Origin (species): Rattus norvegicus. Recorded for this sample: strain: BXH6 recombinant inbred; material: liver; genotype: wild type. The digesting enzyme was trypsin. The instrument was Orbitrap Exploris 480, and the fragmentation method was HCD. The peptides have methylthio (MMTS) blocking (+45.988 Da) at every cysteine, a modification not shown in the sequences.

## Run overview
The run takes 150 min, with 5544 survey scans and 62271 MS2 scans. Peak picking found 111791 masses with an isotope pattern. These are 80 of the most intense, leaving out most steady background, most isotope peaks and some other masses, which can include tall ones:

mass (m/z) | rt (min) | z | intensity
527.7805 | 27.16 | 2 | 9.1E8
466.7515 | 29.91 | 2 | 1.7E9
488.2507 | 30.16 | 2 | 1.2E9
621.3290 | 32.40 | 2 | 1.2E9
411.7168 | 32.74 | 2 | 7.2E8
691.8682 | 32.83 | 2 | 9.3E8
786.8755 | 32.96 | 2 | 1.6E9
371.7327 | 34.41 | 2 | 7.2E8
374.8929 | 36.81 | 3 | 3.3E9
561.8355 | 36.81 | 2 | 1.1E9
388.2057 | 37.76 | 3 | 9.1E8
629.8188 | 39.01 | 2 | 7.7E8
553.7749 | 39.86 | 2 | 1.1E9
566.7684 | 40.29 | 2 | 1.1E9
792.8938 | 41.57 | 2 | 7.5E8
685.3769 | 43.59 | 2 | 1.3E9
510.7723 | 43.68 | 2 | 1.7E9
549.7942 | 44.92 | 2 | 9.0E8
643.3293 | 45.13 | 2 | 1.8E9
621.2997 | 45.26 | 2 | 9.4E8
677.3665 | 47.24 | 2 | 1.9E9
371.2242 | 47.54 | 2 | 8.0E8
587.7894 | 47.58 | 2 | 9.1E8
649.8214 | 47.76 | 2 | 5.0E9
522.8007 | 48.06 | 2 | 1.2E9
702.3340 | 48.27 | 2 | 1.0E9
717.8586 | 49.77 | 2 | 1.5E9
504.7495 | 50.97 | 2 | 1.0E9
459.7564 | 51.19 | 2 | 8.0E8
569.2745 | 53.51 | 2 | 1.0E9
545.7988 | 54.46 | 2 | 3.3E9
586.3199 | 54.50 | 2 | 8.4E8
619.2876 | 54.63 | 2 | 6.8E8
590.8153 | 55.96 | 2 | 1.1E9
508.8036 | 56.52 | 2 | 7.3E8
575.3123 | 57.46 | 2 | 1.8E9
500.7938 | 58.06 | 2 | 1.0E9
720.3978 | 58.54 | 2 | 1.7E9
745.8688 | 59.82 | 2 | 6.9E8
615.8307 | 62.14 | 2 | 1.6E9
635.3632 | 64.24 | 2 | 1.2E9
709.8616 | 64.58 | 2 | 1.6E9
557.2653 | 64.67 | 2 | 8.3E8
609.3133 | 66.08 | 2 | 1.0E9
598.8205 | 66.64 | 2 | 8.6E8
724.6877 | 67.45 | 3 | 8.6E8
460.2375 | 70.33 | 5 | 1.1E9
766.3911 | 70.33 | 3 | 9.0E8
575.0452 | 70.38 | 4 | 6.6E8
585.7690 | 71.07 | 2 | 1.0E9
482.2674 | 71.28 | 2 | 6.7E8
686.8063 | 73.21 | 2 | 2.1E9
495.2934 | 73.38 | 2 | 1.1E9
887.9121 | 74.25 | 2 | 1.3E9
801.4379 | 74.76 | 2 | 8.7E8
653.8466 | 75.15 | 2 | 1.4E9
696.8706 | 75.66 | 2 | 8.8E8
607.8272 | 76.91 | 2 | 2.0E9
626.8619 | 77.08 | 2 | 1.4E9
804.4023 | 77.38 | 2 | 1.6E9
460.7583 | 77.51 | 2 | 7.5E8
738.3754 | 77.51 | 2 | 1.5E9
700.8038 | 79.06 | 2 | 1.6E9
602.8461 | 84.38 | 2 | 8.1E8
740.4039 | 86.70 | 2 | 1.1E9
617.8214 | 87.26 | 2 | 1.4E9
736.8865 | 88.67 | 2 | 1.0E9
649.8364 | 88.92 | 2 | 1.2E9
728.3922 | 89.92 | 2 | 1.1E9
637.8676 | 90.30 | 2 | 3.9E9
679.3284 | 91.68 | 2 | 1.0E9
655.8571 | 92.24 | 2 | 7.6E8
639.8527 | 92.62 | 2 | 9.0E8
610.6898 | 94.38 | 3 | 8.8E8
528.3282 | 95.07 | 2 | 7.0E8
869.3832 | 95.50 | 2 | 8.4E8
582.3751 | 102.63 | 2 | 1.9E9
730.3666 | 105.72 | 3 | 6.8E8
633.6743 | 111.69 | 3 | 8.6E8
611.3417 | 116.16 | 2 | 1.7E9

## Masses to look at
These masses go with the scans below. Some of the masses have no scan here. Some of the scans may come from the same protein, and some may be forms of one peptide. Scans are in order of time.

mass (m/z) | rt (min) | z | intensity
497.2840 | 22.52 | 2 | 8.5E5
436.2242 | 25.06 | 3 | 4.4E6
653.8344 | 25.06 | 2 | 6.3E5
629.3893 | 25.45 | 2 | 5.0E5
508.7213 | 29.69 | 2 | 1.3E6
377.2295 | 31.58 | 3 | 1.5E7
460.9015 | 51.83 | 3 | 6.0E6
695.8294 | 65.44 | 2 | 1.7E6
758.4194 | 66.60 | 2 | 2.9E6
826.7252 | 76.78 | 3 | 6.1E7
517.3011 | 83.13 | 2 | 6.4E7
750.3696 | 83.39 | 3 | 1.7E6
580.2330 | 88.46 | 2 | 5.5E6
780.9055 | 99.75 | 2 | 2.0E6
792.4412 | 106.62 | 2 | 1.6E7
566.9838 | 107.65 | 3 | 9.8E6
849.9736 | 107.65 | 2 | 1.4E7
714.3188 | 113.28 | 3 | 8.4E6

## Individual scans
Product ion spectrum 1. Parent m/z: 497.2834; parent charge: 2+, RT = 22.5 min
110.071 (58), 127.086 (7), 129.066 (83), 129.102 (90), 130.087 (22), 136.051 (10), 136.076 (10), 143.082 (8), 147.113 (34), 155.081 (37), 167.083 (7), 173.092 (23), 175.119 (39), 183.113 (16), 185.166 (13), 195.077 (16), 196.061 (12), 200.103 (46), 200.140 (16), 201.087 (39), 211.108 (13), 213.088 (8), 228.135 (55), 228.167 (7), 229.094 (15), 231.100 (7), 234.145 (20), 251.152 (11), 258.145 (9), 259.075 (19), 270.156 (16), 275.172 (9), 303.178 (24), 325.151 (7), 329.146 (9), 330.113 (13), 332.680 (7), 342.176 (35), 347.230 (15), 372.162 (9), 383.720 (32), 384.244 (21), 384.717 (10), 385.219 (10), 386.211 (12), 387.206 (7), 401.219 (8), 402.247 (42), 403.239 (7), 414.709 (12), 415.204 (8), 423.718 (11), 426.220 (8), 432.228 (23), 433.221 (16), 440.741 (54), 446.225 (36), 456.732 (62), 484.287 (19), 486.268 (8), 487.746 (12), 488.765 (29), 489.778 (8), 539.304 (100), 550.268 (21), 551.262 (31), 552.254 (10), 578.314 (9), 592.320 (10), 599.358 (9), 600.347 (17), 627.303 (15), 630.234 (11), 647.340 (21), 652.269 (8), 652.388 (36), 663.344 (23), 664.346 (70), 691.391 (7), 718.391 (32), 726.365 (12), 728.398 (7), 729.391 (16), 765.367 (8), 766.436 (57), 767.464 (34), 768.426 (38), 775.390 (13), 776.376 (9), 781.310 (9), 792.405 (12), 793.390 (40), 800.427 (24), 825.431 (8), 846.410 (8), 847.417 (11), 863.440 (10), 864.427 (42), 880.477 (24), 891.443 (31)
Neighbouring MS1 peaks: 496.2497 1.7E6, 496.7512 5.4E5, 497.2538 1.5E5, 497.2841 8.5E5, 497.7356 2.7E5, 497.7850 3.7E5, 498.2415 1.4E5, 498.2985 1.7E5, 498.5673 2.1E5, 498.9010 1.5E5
Top hit: LNNLHVQR (almost certain)
Source protein: BWK-1 (Gid8, A0A8I6AEK9)
Annotated peaks: y(4) = 539.30, immonium H = 110.07, y(6) = 766.44, b(2) = 228.14, y(7)++ = 440.74, y(3) = 402.25, y(1) = 175.12, y(5) = 652.39, b(3) = 342.18, y(6)++ = 383.72, y(2) = 303.18, y(7) = 880.48, y(7)-NH3++ = 432.23, a(2) = 200.14, y(4)++ = 270.16, b(2)-NH3 = 211.11, b(5) = 592.32, y(3)-NH3 = 385.22, b(7)-H2O++ = 401.22, b(3)-NH3 = 325.15, b(6) = 691.39

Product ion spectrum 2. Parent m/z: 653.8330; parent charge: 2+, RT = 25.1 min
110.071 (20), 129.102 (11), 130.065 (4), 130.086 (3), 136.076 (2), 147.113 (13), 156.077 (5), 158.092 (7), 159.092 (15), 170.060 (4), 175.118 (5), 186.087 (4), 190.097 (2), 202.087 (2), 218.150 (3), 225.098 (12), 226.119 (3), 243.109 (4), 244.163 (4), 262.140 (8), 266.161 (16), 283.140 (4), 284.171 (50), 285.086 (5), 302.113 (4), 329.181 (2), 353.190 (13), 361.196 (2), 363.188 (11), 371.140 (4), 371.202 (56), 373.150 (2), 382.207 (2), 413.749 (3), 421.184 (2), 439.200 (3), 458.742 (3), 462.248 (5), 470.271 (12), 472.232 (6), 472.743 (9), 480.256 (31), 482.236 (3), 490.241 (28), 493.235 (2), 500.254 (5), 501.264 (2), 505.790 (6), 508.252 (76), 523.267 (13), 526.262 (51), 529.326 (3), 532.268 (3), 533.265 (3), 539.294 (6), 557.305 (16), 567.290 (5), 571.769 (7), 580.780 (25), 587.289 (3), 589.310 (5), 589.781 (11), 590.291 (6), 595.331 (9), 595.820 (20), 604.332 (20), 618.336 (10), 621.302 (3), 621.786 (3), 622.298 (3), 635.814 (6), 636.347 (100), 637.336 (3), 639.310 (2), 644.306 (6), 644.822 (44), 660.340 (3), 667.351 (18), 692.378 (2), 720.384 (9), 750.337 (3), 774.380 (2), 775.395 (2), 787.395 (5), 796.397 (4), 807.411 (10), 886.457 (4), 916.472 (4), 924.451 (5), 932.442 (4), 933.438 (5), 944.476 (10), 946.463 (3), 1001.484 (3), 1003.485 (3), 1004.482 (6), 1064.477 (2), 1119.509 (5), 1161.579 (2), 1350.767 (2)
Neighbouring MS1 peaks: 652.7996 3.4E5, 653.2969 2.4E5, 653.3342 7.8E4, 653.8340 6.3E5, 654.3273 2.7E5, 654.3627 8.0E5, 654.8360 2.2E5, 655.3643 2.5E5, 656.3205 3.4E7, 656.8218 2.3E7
Top hit: RGFPVYSHTDK (almost certain)
Source protein: Glycine N-acyltransferase (Glyat, Q5PQT3)
Annotated peaks: prec-H2O++ = 644.82, b(10)++ = 580.78, immonium H = 110.07, b(9)++ = 523.27, y(1) = 147.11, y(1)-H2O = 129.10, y(3) = 363.19, b(7) = 807.41, b(8) = 944.48, b(8)++ = 472.74, b(6) = 720.38, y(2) = 262.14, b(10)-H2O++ = 571.77, y(4) = 500.25, y(8) = 946.46, y(6) = 750.34, y(4)-H2O = 482.24, y(1)-NH3 = 130.09, immonium Y = 136.08, b(3) = 361.20

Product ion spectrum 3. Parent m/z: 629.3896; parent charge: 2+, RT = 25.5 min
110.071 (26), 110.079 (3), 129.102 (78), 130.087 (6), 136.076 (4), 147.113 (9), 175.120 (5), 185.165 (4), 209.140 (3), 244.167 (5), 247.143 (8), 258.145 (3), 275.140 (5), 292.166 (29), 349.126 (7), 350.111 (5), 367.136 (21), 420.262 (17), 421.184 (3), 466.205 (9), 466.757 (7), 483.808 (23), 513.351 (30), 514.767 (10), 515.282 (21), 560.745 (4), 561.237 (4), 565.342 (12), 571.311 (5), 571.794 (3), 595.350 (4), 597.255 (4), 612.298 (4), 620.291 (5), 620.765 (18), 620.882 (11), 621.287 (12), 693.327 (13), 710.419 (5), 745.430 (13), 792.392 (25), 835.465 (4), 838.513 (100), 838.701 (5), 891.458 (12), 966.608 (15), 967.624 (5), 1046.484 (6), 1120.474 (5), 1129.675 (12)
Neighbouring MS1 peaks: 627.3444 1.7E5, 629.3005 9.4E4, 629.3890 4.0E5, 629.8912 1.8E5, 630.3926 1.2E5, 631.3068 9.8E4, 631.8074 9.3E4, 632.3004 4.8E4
Top hit: KYKPLDLRPK (almost certain)
Source protein: Large ribosomal subunit protein uL29 (Rpl35, P17078)
Annotated peaks: y(7) = 838.51, y(1)-H2O = 129.10, y(4) = 513.35, b(2) = 292.17, y(8)++ = 483.81, b(3) = 420.26, y(8) = 966.61, b(6) = 745.43, y(9)++ = 565.34, y(9) = 1129.68, prec-NH3++ = 620.88, y(1) = 147.11, y(1)-NH3 = 130.09, y(2) = 244.17, b(2)-NH3 = 275.14, immonium Y = 136.08

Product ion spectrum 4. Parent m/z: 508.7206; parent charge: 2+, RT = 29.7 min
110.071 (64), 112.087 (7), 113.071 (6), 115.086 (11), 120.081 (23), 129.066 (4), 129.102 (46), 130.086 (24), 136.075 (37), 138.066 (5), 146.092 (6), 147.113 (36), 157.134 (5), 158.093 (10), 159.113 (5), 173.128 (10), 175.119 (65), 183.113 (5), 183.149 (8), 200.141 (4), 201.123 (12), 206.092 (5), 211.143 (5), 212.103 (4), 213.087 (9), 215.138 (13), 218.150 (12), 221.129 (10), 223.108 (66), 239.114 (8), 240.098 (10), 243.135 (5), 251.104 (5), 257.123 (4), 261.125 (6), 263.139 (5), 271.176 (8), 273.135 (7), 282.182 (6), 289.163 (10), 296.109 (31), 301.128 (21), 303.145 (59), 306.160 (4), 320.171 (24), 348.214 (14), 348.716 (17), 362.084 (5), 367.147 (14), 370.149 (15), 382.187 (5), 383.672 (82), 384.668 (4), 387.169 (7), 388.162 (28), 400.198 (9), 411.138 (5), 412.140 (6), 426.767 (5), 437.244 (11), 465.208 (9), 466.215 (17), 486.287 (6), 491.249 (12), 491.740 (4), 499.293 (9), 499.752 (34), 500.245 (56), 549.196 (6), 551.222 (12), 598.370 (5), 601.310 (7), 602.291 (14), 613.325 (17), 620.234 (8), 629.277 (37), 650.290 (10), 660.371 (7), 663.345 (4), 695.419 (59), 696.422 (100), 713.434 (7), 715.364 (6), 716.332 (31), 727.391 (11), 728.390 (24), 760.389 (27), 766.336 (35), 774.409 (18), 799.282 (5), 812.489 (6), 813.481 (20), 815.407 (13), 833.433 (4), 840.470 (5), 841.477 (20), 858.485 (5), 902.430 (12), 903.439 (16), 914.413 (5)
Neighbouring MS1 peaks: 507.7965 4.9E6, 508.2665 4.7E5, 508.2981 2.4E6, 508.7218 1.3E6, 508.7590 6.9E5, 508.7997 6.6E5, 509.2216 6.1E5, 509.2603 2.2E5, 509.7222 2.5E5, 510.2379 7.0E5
Top hit: SYHYVCAK (almost certain)
Source protein: PHD finger protein 11 (Phf11, Q5I0E2)
Annotated peaks: y(6)++ = 383.67, a(2) = 223.11, immonium H = 110.07, y(1)-H2O = 129.10, y(5) = 629.28, immonium Y = 136.08, y(1) = 147.11, y(6) = 766.34, b(3) = 388.16, y(1)-NH3 = 130.09, y(4) = 466.22, b(3)-H2O = 370.15, y(3) = 367.15, y(2)-NH3 = 201.12, b(4) = 551.22, y(2) = 218.15, b(5) = 650.29, y(7)++ = 465.21, internal HYV = 400.20, internal HYVC = 549.20, b(2) = 251.10, b(6) = 799.28, y(2)-H2O = 200.14

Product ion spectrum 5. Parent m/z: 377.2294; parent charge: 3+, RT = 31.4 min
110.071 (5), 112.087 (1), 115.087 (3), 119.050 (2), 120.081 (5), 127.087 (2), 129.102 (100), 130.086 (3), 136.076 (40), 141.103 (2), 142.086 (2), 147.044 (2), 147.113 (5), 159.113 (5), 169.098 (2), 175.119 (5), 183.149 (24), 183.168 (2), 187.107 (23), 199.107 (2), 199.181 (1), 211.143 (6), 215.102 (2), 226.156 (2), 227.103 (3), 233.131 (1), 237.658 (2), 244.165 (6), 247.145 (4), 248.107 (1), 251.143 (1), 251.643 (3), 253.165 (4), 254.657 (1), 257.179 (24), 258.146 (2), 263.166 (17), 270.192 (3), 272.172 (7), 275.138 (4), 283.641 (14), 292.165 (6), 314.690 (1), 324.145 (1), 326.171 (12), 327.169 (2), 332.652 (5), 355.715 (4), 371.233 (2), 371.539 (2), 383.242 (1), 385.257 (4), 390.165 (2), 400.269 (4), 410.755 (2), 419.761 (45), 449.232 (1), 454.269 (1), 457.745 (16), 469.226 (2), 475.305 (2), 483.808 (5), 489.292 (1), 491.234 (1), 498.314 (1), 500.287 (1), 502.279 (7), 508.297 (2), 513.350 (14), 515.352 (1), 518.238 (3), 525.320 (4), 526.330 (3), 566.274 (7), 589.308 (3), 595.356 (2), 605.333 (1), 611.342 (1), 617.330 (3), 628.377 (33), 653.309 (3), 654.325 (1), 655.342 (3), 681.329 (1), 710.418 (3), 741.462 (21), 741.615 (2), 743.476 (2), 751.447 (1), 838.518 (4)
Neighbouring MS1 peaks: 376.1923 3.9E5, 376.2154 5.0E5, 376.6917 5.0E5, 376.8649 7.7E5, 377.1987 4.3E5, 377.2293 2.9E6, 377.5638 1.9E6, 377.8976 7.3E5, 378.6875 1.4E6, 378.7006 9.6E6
Against scan 3, this peptide measures about 128.10 Da lighter. Shared peaks include scan 3's y(1), y(2), y(4), y(7) and y(8)++. Shifted by that mass: scan 3's b(3) to 292.17 (b(2) here), b(6) to 617.33 (b(5) here).
Top hit: YKPLDLRPK (almost certain)
Source protein: Large ribosomal subunit protein uL29 (Rpl35, P17078)
Annotated peaks: y(1)-H2O = 129.10, y(7)++ = 419.76, immonium Y = 136.08, y(5) = 628.38, y(4)++ = 257.18, y(6) = 741.46, y(4) = 513.35, internal PLD = 326.17, y(2) = 244.17, b(2) = 292.17, y(1) = 147.11, y(8)++ = 483.81, y(3) = 400.27, b(2)-NH3 = 275.14, y(7) = 838.52, b(5) = 617.33, y(1)-NH3 = 130.09, internal PLDLR = 595.36, y(6)++ = 371.23, y(2)-H2O = 226.16, y(7)-H2O++ = 410.76, internal KPLD = 454.27, immonium R-NH3 = 112.09, y(5)++ = 314.69, y(3)-NH3 = 383.24

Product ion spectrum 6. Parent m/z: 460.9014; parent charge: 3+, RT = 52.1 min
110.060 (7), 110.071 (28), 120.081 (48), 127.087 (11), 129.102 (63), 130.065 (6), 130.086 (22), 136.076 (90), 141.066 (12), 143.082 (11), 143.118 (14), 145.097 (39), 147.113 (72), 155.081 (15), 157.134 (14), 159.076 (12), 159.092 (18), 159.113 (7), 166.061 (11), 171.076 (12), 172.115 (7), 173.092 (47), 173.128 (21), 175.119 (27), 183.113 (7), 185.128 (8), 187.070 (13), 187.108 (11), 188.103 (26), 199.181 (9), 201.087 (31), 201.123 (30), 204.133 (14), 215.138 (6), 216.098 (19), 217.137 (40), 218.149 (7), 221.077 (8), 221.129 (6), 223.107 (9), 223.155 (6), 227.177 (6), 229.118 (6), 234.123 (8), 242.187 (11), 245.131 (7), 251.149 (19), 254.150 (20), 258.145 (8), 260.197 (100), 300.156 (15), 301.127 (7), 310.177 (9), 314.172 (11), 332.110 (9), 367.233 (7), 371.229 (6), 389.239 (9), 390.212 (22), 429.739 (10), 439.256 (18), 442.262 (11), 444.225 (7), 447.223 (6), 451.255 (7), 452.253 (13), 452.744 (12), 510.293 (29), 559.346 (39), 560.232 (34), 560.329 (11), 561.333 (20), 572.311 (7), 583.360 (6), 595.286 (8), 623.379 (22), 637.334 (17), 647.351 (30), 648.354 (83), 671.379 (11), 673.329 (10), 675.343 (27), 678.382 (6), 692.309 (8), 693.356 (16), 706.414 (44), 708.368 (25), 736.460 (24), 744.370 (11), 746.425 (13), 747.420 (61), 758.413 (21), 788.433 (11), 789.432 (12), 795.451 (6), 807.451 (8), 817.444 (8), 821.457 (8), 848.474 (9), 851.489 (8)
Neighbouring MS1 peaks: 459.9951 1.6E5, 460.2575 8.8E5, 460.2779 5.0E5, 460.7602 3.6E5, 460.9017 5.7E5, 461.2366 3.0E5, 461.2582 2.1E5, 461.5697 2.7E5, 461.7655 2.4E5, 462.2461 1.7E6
Top hit: LHASVEALVCHR (highly likely)
Source protein: Sorting nexin-2 (Snx2, F7ENB2)
Annotated peaks: y(4) = 560.23, immonium H = 110.07, y(1) = 175.12, b(7) = 708.37, b(2) = 251.15, b(6) = 637.33, y(6) = 744.37, y(5) = 673.33, b(8) = 821.46, a(2) = 223.16

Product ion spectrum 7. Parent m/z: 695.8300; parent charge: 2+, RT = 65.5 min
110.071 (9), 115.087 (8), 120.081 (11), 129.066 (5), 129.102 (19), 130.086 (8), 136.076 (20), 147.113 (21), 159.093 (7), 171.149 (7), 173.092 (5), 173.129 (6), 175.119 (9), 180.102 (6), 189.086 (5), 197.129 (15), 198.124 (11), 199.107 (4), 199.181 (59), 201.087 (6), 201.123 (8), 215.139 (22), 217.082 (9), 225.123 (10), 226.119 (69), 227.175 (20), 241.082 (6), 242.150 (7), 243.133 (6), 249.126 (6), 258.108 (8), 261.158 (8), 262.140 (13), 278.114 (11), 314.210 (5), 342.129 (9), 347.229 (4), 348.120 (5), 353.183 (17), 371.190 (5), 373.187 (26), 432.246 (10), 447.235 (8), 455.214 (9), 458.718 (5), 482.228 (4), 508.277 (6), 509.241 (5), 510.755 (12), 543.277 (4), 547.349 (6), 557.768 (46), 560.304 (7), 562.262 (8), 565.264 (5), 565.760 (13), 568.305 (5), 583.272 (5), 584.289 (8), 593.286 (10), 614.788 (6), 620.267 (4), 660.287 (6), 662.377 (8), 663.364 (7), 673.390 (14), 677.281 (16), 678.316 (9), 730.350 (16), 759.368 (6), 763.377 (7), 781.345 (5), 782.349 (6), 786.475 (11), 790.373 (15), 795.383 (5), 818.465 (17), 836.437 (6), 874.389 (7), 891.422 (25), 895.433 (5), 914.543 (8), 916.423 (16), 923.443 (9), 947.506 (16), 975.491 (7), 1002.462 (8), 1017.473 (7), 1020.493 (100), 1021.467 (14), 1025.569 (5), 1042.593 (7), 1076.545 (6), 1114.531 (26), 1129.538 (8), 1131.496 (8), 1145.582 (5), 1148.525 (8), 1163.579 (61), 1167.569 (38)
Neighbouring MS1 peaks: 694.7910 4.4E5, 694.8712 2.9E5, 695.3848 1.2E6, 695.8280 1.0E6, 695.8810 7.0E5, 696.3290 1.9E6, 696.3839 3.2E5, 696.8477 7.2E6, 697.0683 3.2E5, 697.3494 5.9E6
Top hit: ELQETLDDWNK (almost certain)
Source protein: Ubiquitin-like modifier activating enzyme 7 (Uba7, A0A8I6G652)
Annotated peaks: y(7) = 891.42, a(2) = 215.14, y(1) = 147.11, y(1)-H2O = 129.10, b(3)-H2O = 353.18, y(5) = 677.28, y(6) = 790.37, y(9)-H2O++ = 565.76, b(2)-H2O = 225.12, y(3) = 447.24, y(9)-NH3 = 1131.50, y(1)-NH3 = 130.09, y(4) = 562.26, y(2) = 261.16, y(8)-H2O = 1002.46, y(9) = 1148.53, y(7)-NH3 = 874.39, immonium W = 159.09, b(2) = 243.13, b(5)-H2O = 583.27, b(3) = 371.19, b(4)-H2O = 482.23
Probably mixed in: LISEEGVDSLTVK, charge 2, m/z 695.38; its peaks: b(2) = 227.18, b(3) = 314.21, y(3) = 347.23, y(8) = 818.47, y(9) = 947.51, y(10) = 1076.55, y(11) = 1163.58

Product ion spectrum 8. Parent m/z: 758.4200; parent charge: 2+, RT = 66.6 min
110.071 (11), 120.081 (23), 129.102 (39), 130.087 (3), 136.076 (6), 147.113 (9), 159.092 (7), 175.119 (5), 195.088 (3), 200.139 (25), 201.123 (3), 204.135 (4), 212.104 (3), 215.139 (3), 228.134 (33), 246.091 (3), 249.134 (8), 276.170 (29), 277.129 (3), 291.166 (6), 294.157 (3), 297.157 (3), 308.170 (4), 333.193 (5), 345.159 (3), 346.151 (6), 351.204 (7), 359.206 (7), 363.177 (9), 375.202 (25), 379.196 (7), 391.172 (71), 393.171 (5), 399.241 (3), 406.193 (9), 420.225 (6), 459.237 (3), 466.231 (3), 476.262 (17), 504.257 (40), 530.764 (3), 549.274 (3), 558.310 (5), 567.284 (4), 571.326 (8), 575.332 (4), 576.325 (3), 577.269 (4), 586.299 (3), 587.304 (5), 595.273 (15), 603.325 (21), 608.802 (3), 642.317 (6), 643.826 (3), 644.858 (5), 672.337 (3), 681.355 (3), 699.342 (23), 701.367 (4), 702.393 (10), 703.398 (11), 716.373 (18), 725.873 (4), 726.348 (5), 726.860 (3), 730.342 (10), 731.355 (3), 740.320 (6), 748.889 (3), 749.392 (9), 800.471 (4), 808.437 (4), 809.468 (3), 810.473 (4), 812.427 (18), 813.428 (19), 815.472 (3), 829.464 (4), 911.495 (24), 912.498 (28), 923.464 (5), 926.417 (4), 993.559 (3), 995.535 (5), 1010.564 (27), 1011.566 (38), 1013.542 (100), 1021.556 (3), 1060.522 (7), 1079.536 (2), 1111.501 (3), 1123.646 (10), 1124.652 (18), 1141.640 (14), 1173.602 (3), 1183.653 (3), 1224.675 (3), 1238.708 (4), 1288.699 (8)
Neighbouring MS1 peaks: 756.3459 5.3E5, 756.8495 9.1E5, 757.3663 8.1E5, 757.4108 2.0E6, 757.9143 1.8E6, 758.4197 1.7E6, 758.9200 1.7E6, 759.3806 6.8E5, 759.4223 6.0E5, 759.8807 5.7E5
Top hit: NLFKPSLPAQSWK (almost certain)
Source protein: GDH/6PGL endoplasmic bifunctional protein (H6pd, A6IUC4)
Annotated peaks: y(9) = 1013.54, y(1)-H2O = 129.10, b(2) = 228.13, a(2) = 200.14, b(3) = 375.20, y(6)-NH3 = 699.34, immonium F = 120.08, y(7)-NH3 = 812.43, y(6) = 716.37, b(9)-NH3++ = 476.26, y(10) = 1141.64, y(10)-H2O = 1123.65, y(1) = 147.11, y(10)++ = 571.33, y(11) = 1288.70, immonium W = 159.09, y(3) = 420.23, y(2) = 333.19, y(9)-H2O = 995.54, y(11)++ = 644.86, y(7) = 829.46, b(7) = 800.47, y(1)-NH3 = 130.09, b(11) = 1183.65, internal PAQ = 297.16
Probably mixed in: MNVLHDFGIQSTR, charge 2, m/z 759.38; its peaks: y(1) = 175.12, b(2) = 246.09, b(3) = 345.16, y(7) = 808.44, y(8) = 923.46, y(9) = 1060.52, y(10) = 1173.60

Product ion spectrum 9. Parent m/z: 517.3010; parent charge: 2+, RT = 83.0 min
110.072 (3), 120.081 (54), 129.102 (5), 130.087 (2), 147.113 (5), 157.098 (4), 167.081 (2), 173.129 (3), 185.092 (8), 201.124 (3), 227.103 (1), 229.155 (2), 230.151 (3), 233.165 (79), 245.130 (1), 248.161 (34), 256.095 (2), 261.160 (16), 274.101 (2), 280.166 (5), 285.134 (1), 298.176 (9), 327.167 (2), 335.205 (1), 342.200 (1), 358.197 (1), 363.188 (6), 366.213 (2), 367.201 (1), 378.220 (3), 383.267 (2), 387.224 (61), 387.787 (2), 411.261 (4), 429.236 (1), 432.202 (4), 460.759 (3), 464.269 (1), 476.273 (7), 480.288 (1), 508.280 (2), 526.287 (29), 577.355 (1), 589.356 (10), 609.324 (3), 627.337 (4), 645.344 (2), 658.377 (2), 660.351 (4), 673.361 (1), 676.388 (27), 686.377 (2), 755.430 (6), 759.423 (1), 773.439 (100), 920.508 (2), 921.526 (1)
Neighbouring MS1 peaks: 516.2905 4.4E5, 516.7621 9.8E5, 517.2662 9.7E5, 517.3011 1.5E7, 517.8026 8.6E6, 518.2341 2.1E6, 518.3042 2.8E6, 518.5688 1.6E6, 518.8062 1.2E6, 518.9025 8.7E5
Top hit: LFPSLLDTK (almost certain)
Source protein: Glycine N-acyltransferase (Glyat, Q5PQT3)
Annotated peaks: y(7) = 773.44, a(2) = 233.17, y(7)++ = 387.22, immonium F = 120.08, y(2) = 248.16, internal PSLLD = 526.29, y(6) = 676.39, b(2) = 261.16, y(5) = 589.36, internal PSL = 298.18, internal PS = 185.09, y(4) = 476.27, y(3) = 363.19, y(7)-H2O = 755.43, y(1) = 147.11, y(1)-H2O = 129.10, internal PSL-H2O = 280.17, internal PSLL = 411.26, internal PS-CO = 157.10, internal PSLLDT = 627.34, internal SL-CO = 173.13, y(8)++ = 460.76, y(7)-H2O++ = 378.22, internal SL = 201.12, y(2)-H2O = 230.15, y(6)-H2O = 658.38, y(8) = 920.51, internal PS-H2O = 167.08, y(1)-NH3 = 130.09, internal LLD = 342.20, internal SLLD = 429.24, internal FP = 245.13

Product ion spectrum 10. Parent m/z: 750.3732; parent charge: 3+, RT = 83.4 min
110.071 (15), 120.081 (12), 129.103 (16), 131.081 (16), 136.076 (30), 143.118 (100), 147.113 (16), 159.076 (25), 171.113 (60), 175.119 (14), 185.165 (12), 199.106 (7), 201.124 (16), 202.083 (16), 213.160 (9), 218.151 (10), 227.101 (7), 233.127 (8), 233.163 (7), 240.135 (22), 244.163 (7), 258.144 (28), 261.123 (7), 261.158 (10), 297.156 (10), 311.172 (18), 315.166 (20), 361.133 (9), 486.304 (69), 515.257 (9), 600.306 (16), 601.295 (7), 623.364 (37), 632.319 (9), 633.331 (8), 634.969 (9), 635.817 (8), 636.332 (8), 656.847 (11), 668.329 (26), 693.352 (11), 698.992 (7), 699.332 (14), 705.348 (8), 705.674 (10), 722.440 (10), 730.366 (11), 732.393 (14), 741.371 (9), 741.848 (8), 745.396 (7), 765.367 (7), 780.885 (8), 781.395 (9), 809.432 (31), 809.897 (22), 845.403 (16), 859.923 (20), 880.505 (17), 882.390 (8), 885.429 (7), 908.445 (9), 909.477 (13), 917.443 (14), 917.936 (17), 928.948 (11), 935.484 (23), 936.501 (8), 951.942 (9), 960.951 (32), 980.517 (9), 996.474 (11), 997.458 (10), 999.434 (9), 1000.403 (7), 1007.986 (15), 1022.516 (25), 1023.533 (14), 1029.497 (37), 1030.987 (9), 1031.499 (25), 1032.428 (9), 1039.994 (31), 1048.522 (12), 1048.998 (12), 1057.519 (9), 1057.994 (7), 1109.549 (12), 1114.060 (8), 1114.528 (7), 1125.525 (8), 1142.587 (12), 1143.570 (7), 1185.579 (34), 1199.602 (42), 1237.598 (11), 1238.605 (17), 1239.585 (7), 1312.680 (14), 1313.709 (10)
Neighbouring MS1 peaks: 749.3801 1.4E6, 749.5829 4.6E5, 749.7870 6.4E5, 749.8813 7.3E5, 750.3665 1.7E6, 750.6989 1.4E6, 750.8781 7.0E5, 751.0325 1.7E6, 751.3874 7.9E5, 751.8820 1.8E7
Top hit: AVSASDTGTM(ox)LGLCASVHPLTR (highly likely)
Source protein: Solute carrier family 22 member 18 (Slc67a1, Q6AY78)
Annotated peaks: a(2) = 143.12, y(4) = 486.30, b(2) = 171.11, y(11) = 1199.60, y(9) = 1029.50, y(5) = 623.36, y(18)++ = 960.95, y(20)++ = 1039.99, b(3) = 258.14, internal SA = 159.08, b(3)-H2O = 240.14, y(16)++ = 859.92, b(4)-H2O = 311.17, y(8) = 880.51, y(11)++ = 600.31, internal SA-CO = 131.08, y(20)-CH4SO++ = 1007.99, immonium H = 110.07, y(1) = 175.12, y(12) = 1312.68, y(17)++ = 917.44, y(10) = 1142.59, y(12)++ = 656.85, y(19)++ = 996.47, y(13)++ = 730.37, y(18)-CH4SO++ = 928.95, y(6) = 722.44, y(18)-H2O++ = 951.94, y(17)-H2O++ = 908.45, y(9)++ = 515.26, y(20)-H2O++ = 1030.99, internal SASD = 361.13, y(14)++ = 780.89, b(18)++ = 882.39

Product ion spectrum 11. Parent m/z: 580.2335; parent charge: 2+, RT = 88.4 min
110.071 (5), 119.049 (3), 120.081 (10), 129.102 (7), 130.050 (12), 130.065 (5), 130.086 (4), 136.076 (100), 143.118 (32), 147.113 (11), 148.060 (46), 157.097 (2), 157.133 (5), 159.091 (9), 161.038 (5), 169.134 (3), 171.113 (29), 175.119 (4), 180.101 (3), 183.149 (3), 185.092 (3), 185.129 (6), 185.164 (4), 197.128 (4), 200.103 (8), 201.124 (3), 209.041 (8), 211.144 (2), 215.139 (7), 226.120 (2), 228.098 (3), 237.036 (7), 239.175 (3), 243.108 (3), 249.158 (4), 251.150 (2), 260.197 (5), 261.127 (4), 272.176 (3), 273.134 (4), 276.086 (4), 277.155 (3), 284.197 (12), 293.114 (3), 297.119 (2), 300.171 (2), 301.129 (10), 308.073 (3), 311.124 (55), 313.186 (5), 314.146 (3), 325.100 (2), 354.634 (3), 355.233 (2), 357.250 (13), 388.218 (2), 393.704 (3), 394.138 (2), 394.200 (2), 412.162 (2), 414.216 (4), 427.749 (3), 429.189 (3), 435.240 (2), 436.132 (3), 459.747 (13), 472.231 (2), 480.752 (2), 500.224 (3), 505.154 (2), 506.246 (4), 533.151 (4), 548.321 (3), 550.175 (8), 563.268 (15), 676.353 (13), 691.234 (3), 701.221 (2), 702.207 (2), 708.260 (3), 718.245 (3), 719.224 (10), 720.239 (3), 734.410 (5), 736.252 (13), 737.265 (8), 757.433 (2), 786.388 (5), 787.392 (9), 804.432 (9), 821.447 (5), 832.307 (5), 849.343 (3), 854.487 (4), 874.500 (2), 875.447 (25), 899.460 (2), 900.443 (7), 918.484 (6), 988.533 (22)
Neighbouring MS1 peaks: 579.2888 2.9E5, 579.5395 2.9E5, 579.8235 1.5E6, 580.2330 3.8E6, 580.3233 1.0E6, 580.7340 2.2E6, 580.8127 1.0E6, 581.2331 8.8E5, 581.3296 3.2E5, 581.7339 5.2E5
Top hit: SCAQNWIYE (almost certain)
Source protein: Nucleoside diphosphate kinase A (Nme1, Q05982)
Annotated peaks: immonium Y = 136.08, y(2) = 311.12, y(1) = 148.06, b(6) = 736.25, y(1)-H2O = 130.05, b(6)-NH3 = 719.22, immonium W = 159.09, a(2) = 209.04, b(5) = 550.18, b(2) = 237.04, b(7)-NH3 = 832.31, b(5)-NH3 = 533.15, internal NWI = 414.22, b(4) = 436.13, b(6)-H2O = 718.25, b(7) = 849.34, b(3) = 308.07, internal AQNW = 500.22, a(6) = 708.26, internal AQN = 314.15, y(2)-H2O = 293.11, internal QNW = 429.19
Probably mixed in: AVLAQLGCPIK, charge 2, m/z 579.82; its peaks: y(1) = 147.11, b(2) = 171.11, y(2) = 260.20, b(3) = 284.20, b(4) = 355.23, y(3) = 357.25, y(4) = 506.25, y(5) = 563.27, y(6) = 676.35, y(8) = 875.45, y(9) = 988.53

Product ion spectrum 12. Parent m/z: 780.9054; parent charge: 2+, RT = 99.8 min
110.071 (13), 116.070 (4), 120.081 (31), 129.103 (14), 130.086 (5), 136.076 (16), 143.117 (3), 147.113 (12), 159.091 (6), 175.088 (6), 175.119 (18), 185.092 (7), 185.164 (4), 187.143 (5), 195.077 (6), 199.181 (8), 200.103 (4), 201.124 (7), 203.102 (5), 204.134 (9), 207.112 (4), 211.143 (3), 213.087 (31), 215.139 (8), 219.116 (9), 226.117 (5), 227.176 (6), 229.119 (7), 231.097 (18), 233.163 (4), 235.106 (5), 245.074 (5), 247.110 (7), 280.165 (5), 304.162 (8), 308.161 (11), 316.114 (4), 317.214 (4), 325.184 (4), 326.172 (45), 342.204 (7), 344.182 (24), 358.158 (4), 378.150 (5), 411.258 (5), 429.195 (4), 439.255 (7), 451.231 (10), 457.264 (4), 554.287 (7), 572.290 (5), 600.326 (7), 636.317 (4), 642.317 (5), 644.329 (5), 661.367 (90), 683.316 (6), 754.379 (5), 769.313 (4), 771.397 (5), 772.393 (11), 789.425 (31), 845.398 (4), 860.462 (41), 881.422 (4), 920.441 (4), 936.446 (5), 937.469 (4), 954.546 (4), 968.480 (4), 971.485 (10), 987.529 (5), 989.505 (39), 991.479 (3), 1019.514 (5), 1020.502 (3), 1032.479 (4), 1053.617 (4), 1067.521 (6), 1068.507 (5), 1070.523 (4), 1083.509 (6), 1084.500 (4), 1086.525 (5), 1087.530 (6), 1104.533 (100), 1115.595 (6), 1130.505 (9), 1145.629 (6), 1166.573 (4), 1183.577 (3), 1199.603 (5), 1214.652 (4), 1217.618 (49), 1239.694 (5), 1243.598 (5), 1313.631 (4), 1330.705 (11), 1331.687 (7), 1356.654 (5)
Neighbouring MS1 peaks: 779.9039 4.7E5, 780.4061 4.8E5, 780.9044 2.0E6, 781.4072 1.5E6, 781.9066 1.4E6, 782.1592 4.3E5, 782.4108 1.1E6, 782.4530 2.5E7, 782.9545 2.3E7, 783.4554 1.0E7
Top hit: ETLLDEAQPLFER (almost certain)
Source protein: Deoxyhypusine hydroxylase (Dohh, Q5PPJ4)
Annotated peaks: y(9) = 1104.53, y(5) = 661.37, y(10) = 1217.62, b(3)-H2O = 326.17, y(7) = 860.46, y(8) = 989.51, y(6) = 789.43, b(2)-H2O = 213.09, immonium F = 120.08, b(3) = 344.18, y(1) = 175.12, b(2) = 231.10, y(11) = 1330.71, prec-NH3++ = 772.39, y(8)-H2O = 971.49, y(3) = 451.23, internal LL-CO = 199.18, y(2) = 304.16, internal TL = 215.14, b(5)-H2O = 554.29, internal LLD = 342.20, internal LD-CO = 201.12, b(4)-H2O = 439.26, internal LD = 229.12, internal LL = 227.18, y(9)-H2O isotope = 1087.53, y(9)-H2O = 1086.53, a(2) = 203.10, y(10)-H2O = 1199.60, internal QP = 226.12, internal TL-CO = 187.14, b(5) = 572.29, internal DEA = 316.11, b(4) = 457.26, internal LDE = 358.16, internal AQ = 200.10, internal LDEA = 429.20, internal PL = 211.14

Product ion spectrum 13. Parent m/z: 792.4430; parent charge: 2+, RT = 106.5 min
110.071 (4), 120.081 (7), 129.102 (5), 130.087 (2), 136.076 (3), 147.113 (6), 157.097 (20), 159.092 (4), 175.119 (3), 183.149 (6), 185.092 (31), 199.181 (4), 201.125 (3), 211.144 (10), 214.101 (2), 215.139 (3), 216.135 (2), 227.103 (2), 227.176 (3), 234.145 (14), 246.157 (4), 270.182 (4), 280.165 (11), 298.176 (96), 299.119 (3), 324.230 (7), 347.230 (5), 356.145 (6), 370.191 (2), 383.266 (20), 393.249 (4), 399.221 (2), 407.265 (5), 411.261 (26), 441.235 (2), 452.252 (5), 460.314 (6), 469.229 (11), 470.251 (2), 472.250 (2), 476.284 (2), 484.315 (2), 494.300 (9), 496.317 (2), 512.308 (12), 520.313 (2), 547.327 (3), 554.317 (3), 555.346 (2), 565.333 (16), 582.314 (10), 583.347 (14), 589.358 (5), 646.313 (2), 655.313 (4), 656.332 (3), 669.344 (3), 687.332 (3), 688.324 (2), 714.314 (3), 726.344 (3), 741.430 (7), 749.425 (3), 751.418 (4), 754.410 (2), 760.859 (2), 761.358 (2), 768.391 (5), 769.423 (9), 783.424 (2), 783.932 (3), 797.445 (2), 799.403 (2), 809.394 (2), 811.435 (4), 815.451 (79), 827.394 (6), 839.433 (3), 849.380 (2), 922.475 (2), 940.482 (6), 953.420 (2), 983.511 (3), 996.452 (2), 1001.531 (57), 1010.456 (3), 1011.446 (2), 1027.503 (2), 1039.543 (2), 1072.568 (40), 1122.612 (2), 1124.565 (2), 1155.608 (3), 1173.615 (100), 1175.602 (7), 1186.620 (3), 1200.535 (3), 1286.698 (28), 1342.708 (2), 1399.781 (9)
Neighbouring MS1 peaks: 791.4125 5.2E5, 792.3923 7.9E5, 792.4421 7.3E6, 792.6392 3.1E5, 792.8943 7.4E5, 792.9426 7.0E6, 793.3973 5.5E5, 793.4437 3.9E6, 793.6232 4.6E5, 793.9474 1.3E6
Top hit: SPLITAWPEELISK (almost certain)
Source protein: GDH/6PGL endoplasmic bifunctional protein (H6pd, A6IUC4)
Annotated peaks: y(10) = 1173.62, b(3) = 298.18, y(7) = 815.45, y(8) = 1001.53, y(9) = 1072.57, b(2) = 185.09, y(11) = 1286.70, b(4) = 411.26, a(4) = 383.27, a(2) = 157.10, b(6)-H2O = 565.33, y(2) = 234.15, b(6) = 583.35, b(5) = 512.31, b(3)-H2O = 280.17, internal PEEL = 469.23, internal PEELI = 582.31, internal PL = 211.14, b(5)-H2O = 494.30, y(12) = 1399.78, b(7) = 769.42, internal PLI = 324.23, a(7) = 741.43, internal PEE = 356.15, y(1) = 147.11, y(4) = 460.31, internal PL-CO = 183.15, y(1)-H2O = 129.10, y(5) = 589.36, y(3) = 347.23, b(4)-H2O = 393.25, a(3) = 270.18, internal LI-CO = 199.18, b(7)-H2O = 751.42, immonium W = 159.09, internal LI = 227.18, y(10)-H2O = 1155.61, prec-NH3++ = 783.93, internal PEELIS = 669.34, internal IT = 215.14, y(8)-H2O = 983.51, internal IS = 201.13, y(7)-H2O = 797.45, y(1)-NH3 = 130.09, y(7)-H2O++ = 399.22, b(10) = 1124.57, a(5) = 484.32, internal PLITA = 496.32, internal PE = 227.10, y(2)-H2O = 216.14

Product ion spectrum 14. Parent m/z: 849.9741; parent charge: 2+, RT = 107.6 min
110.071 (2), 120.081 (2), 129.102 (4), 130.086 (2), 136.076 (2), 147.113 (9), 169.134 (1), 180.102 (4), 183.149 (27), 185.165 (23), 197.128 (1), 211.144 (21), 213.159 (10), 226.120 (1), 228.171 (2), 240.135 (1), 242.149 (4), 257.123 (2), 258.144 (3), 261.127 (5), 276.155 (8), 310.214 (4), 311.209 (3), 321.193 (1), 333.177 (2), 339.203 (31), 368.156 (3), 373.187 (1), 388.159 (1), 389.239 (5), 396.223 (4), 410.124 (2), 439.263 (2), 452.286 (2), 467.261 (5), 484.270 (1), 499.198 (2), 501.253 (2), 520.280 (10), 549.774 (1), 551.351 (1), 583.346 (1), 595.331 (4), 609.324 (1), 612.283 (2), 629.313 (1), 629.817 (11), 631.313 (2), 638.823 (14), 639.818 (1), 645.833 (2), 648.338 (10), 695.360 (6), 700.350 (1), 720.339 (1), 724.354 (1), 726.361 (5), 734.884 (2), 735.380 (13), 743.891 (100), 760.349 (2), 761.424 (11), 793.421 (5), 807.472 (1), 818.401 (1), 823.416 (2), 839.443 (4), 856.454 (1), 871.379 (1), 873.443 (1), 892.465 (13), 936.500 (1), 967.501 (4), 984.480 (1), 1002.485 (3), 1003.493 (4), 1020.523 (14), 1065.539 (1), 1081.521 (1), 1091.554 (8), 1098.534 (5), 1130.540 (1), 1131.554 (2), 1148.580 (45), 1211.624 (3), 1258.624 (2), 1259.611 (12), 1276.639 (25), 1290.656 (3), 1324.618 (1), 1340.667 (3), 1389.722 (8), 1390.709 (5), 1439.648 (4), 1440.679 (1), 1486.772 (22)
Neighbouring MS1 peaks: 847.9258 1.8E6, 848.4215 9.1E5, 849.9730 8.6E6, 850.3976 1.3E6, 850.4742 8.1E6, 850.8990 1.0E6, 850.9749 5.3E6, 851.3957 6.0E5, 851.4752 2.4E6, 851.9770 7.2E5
Top hit: IVPLQGAQMLQMLEK (almost certain)
Source protein: Glycine N-acyltransferase (Glyat, Q5PQT3)
Annotated peaks: y(13)++ = 743.89, y(10) = 1148.58, internal PLQ = 339.20, internal PL-CO = 183.15, y(11) = 1276.64, a(2) = 185.17, y(13) = 1486.77, internal PL = 211.14, y(8) = 1020.52, y(11)++ = 638.82, y(13)-NH3++ = 735.38, y(7) = 892.47, y(11)-NH3 = 1259.61, y(11)-H2O++ = 629.82, y(6) = 761.42, y(5) = 648.34, b(2) = 213.16, y(4) = 520.28, y(1) = 147.11, y(2) = 276.16, y(9) = 1091.55, y(12) = 1389.72, y(12)++ = 695.36, y(3) = 389.24, internal PLQGA = 467.26, y(14)++ = 793.42, b(3) = 310.21, internal LQ = 242.15, y(1)-H2O = 129.10, internal PLQG = 396.22, y(8)-NH3 = 1003.49, y(2)-H2O = 258.14, y(5)-NH3 = 631.31, y(1)-NH3 = 130.09, internal QGA = 257.12, y(10)-NH3 = 1131.55, y(13)-H2O++ = 734.88, internal QMLQ = 501.25, y(11)-H2O = 1258.62, internal VP = 197.13, internal VP-CO = 169.13, internal QML = 373.19, b(5) = 551.35, b(8) = 807.47
Probably mixed in: LM(ox)CPQEIVDYIADK, charge 2, m/z 850.40; its peaks: b(2) = 261.13, y(3) = 333.18, b(3) = 410.12, y(5) = 609.32, y(6) = 724.35, y(7) = 823.42, y(8) = 936.50, y(9) = 1065.54, y(11) = 1290.66, y(12) = 1439.65

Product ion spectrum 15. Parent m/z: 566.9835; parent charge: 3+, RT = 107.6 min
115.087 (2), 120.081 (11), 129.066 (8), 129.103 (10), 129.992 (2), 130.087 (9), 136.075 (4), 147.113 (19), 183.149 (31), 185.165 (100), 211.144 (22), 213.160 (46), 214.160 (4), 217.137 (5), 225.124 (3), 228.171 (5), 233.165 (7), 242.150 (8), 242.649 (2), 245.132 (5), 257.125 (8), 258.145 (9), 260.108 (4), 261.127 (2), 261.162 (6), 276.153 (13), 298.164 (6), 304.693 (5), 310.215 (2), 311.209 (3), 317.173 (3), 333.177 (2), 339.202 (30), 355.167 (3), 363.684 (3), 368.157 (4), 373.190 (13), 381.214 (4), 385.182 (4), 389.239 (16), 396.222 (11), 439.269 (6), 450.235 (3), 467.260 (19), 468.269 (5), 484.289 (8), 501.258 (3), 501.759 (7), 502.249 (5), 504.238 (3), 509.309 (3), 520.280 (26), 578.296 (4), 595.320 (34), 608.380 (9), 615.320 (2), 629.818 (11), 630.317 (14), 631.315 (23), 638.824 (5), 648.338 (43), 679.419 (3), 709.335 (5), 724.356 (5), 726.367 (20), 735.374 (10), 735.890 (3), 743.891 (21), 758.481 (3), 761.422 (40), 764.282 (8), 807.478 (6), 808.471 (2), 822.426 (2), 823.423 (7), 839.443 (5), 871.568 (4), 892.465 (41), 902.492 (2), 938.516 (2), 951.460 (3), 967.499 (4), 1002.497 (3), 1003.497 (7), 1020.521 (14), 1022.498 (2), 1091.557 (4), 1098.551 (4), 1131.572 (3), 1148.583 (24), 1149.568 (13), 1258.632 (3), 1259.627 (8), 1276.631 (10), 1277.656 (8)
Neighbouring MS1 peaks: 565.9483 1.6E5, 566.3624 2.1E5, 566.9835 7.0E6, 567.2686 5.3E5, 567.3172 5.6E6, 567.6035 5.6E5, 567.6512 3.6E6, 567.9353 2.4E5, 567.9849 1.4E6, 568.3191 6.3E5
Same neutral mass as scan 14, at another charge and at about the same time. The peaks in common include scan 14's y(6), y(7), y(8), y(9), y(10), y(11), y(11)++ and y(13)++.
Top hit: IVPLQGAQMLQMLEK (almost certain)
Source protein: Glycine N-acyltransferase (Glyat, Q5PQT3)
Annotated peaks: a(2) = 185.17, b(2) = 213.16, y(5) = 648.34, y(7) = 892.47, y(6) = 761.42, internal PLQGAQ = 595.32, internal PL-CO = 183.15, internal PLQ = 339.20, y(4) = 520.28, y(10) = 1148.58, y(5)-NH3 = 631.32, internal PL = 211.14, y(13)++ = 743.89, internal PLQGA = 467.26, y(1) = 147.11, y(3) = 389.24, y(8) = 1020.52, y(11)-H2O++ isotope = 630.32, internal QML = 373.19, y(2) = 276.15, y(11)-H2O++ = 629.82, internal PLQG = 396.22, y(11) = 1276.63, y(13)-NH3++ = 735.37, y(1)-H2O = 129.10, b(6) = 608.38, y(2)-H2O = 258.15, y(1)-NH3 = 130.09, y(11)-NH3 = 1259.63, internal GA = 129.07, internal LQ = 242.15, internal QGA = 257.13, y(8)-H2O++ = 501.76, y(8)-NH3 = 1003.50, b(8) = 807.48, internal ML = 245.13, y(8)-NH3++ = 502.25, internal ML-CO = 217.14, y(11)++ = 638.82, internal QM = 260.11, y(9) = 1091.56, y(6)++ = 381.21, internal QGAQ = 385.18, y(11)-H2O = 1258.63, b(7) = 679.42, b(3) = 310.22, b(9) = 938.52

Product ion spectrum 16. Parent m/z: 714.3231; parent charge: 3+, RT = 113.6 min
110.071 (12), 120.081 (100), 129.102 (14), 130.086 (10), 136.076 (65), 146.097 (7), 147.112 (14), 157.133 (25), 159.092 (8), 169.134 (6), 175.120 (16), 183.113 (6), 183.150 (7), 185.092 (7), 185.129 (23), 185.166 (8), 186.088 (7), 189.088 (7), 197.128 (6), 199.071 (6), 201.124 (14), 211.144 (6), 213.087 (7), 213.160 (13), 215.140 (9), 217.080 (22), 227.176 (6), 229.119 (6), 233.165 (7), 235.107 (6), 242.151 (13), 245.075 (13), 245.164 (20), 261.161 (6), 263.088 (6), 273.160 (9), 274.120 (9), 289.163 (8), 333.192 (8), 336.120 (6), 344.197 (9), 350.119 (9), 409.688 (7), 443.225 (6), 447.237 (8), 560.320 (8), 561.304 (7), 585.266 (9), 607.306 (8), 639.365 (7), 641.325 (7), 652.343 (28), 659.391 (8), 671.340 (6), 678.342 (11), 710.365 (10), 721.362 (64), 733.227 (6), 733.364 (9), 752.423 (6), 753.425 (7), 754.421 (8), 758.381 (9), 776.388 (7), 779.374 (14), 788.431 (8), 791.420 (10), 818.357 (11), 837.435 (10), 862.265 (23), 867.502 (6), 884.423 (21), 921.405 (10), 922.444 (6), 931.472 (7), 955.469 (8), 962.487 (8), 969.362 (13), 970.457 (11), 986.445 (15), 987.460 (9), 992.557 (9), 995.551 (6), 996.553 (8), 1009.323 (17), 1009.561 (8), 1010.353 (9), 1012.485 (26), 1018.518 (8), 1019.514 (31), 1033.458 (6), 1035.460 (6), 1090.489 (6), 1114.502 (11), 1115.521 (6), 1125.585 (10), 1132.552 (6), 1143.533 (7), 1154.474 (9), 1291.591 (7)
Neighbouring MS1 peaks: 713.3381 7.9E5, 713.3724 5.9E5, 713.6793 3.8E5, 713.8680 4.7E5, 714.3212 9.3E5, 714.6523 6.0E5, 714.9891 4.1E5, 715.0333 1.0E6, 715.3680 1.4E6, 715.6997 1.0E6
Top hit: DPENCQEFLGSSEVINWK (highly likely)
Source protein: Glycine N-acyltransferase (Glyat, Q5PQT3)
Annotated peaks: immonium F = 120.08, y(9) = 1019.51, b(7) = 862.27, y(1) = 147.11, y(1)-H2O = 129.10, y(1)-NH3 = 130.09, y(5) = 659.39, y(6) = 788.43, y(2) = 333.19, immonium W = 159.09, y(4) = 560.32, y(8) = 962.49, y(3) = 447.24, a(2) = 185.09, b(2) = 213.09, b(6) = 733.23

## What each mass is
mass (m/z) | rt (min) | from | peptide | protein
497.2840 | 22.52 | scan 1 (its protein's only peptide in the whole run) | LNNLHVQR | Gid8 (rests on one peptide)
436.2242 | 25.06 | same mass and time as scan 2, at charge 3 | RGFPVYSHTDK | Glyat
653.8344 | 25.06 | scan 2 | RGFPVYSHTDK | Glyat
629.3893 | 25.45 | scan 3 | KYKPLDLRPK | Rpl35
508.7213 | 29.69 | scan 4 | SYHYVCAK | Phf11
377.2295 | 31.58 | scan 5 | YKPLDLRPK | Rpl35
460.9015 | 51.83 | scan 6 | LHASVEALVCHR | Snx2
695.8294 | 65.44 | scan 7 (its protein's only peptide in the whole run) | ELQETLDDWNK | Uba7 (rests on one peptide)
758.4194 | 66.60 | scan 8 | NLFKPSLPAQSWK | H6pd
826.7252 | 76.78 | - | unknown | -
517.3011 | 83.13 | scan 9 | LFPSLLDTK | Glyat
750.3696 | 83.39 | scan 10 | AVSASDTGTM(ox)LGLCASVHPLTR | Slc67a1
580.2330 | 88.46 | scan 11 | SCAQNWIYE | Nme1
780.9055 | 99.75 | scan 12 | ETLLDEAQPLFER | Dohh
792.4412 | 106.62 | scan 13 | SPLITAWPEELISK | H6pd
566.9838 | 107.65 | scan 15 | IVPLQGAQMLQMLEK | Glyat
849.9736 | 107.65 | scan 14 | IVPLQGAQMLQMLEK | Glyat
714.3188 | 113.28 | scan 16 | DPENCQEFLGSSEVINWK | Glyat

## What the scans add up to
- Scans 2, 9, 14, 15 and 16: 4 peptides of Glycine N-acyltransferase (Glyat, Q5PQT3). These scans cover residues 2-16, 82-99, 143-151 and 257-267 of its 296 residues.
- Scans 3 and 5: 2 peptides of Large ribosomal subunit protein uL29 (Rpl35, P17078). These scans cover residues 77-86 of its 123 residues.
- Scans 8 and 13: 2 peptides of GDH/6PGL endoplasmic bifunctional protein (H6pd, A6IUC4). These scans cover residues 422-434 and 559-572 of its 797 residues.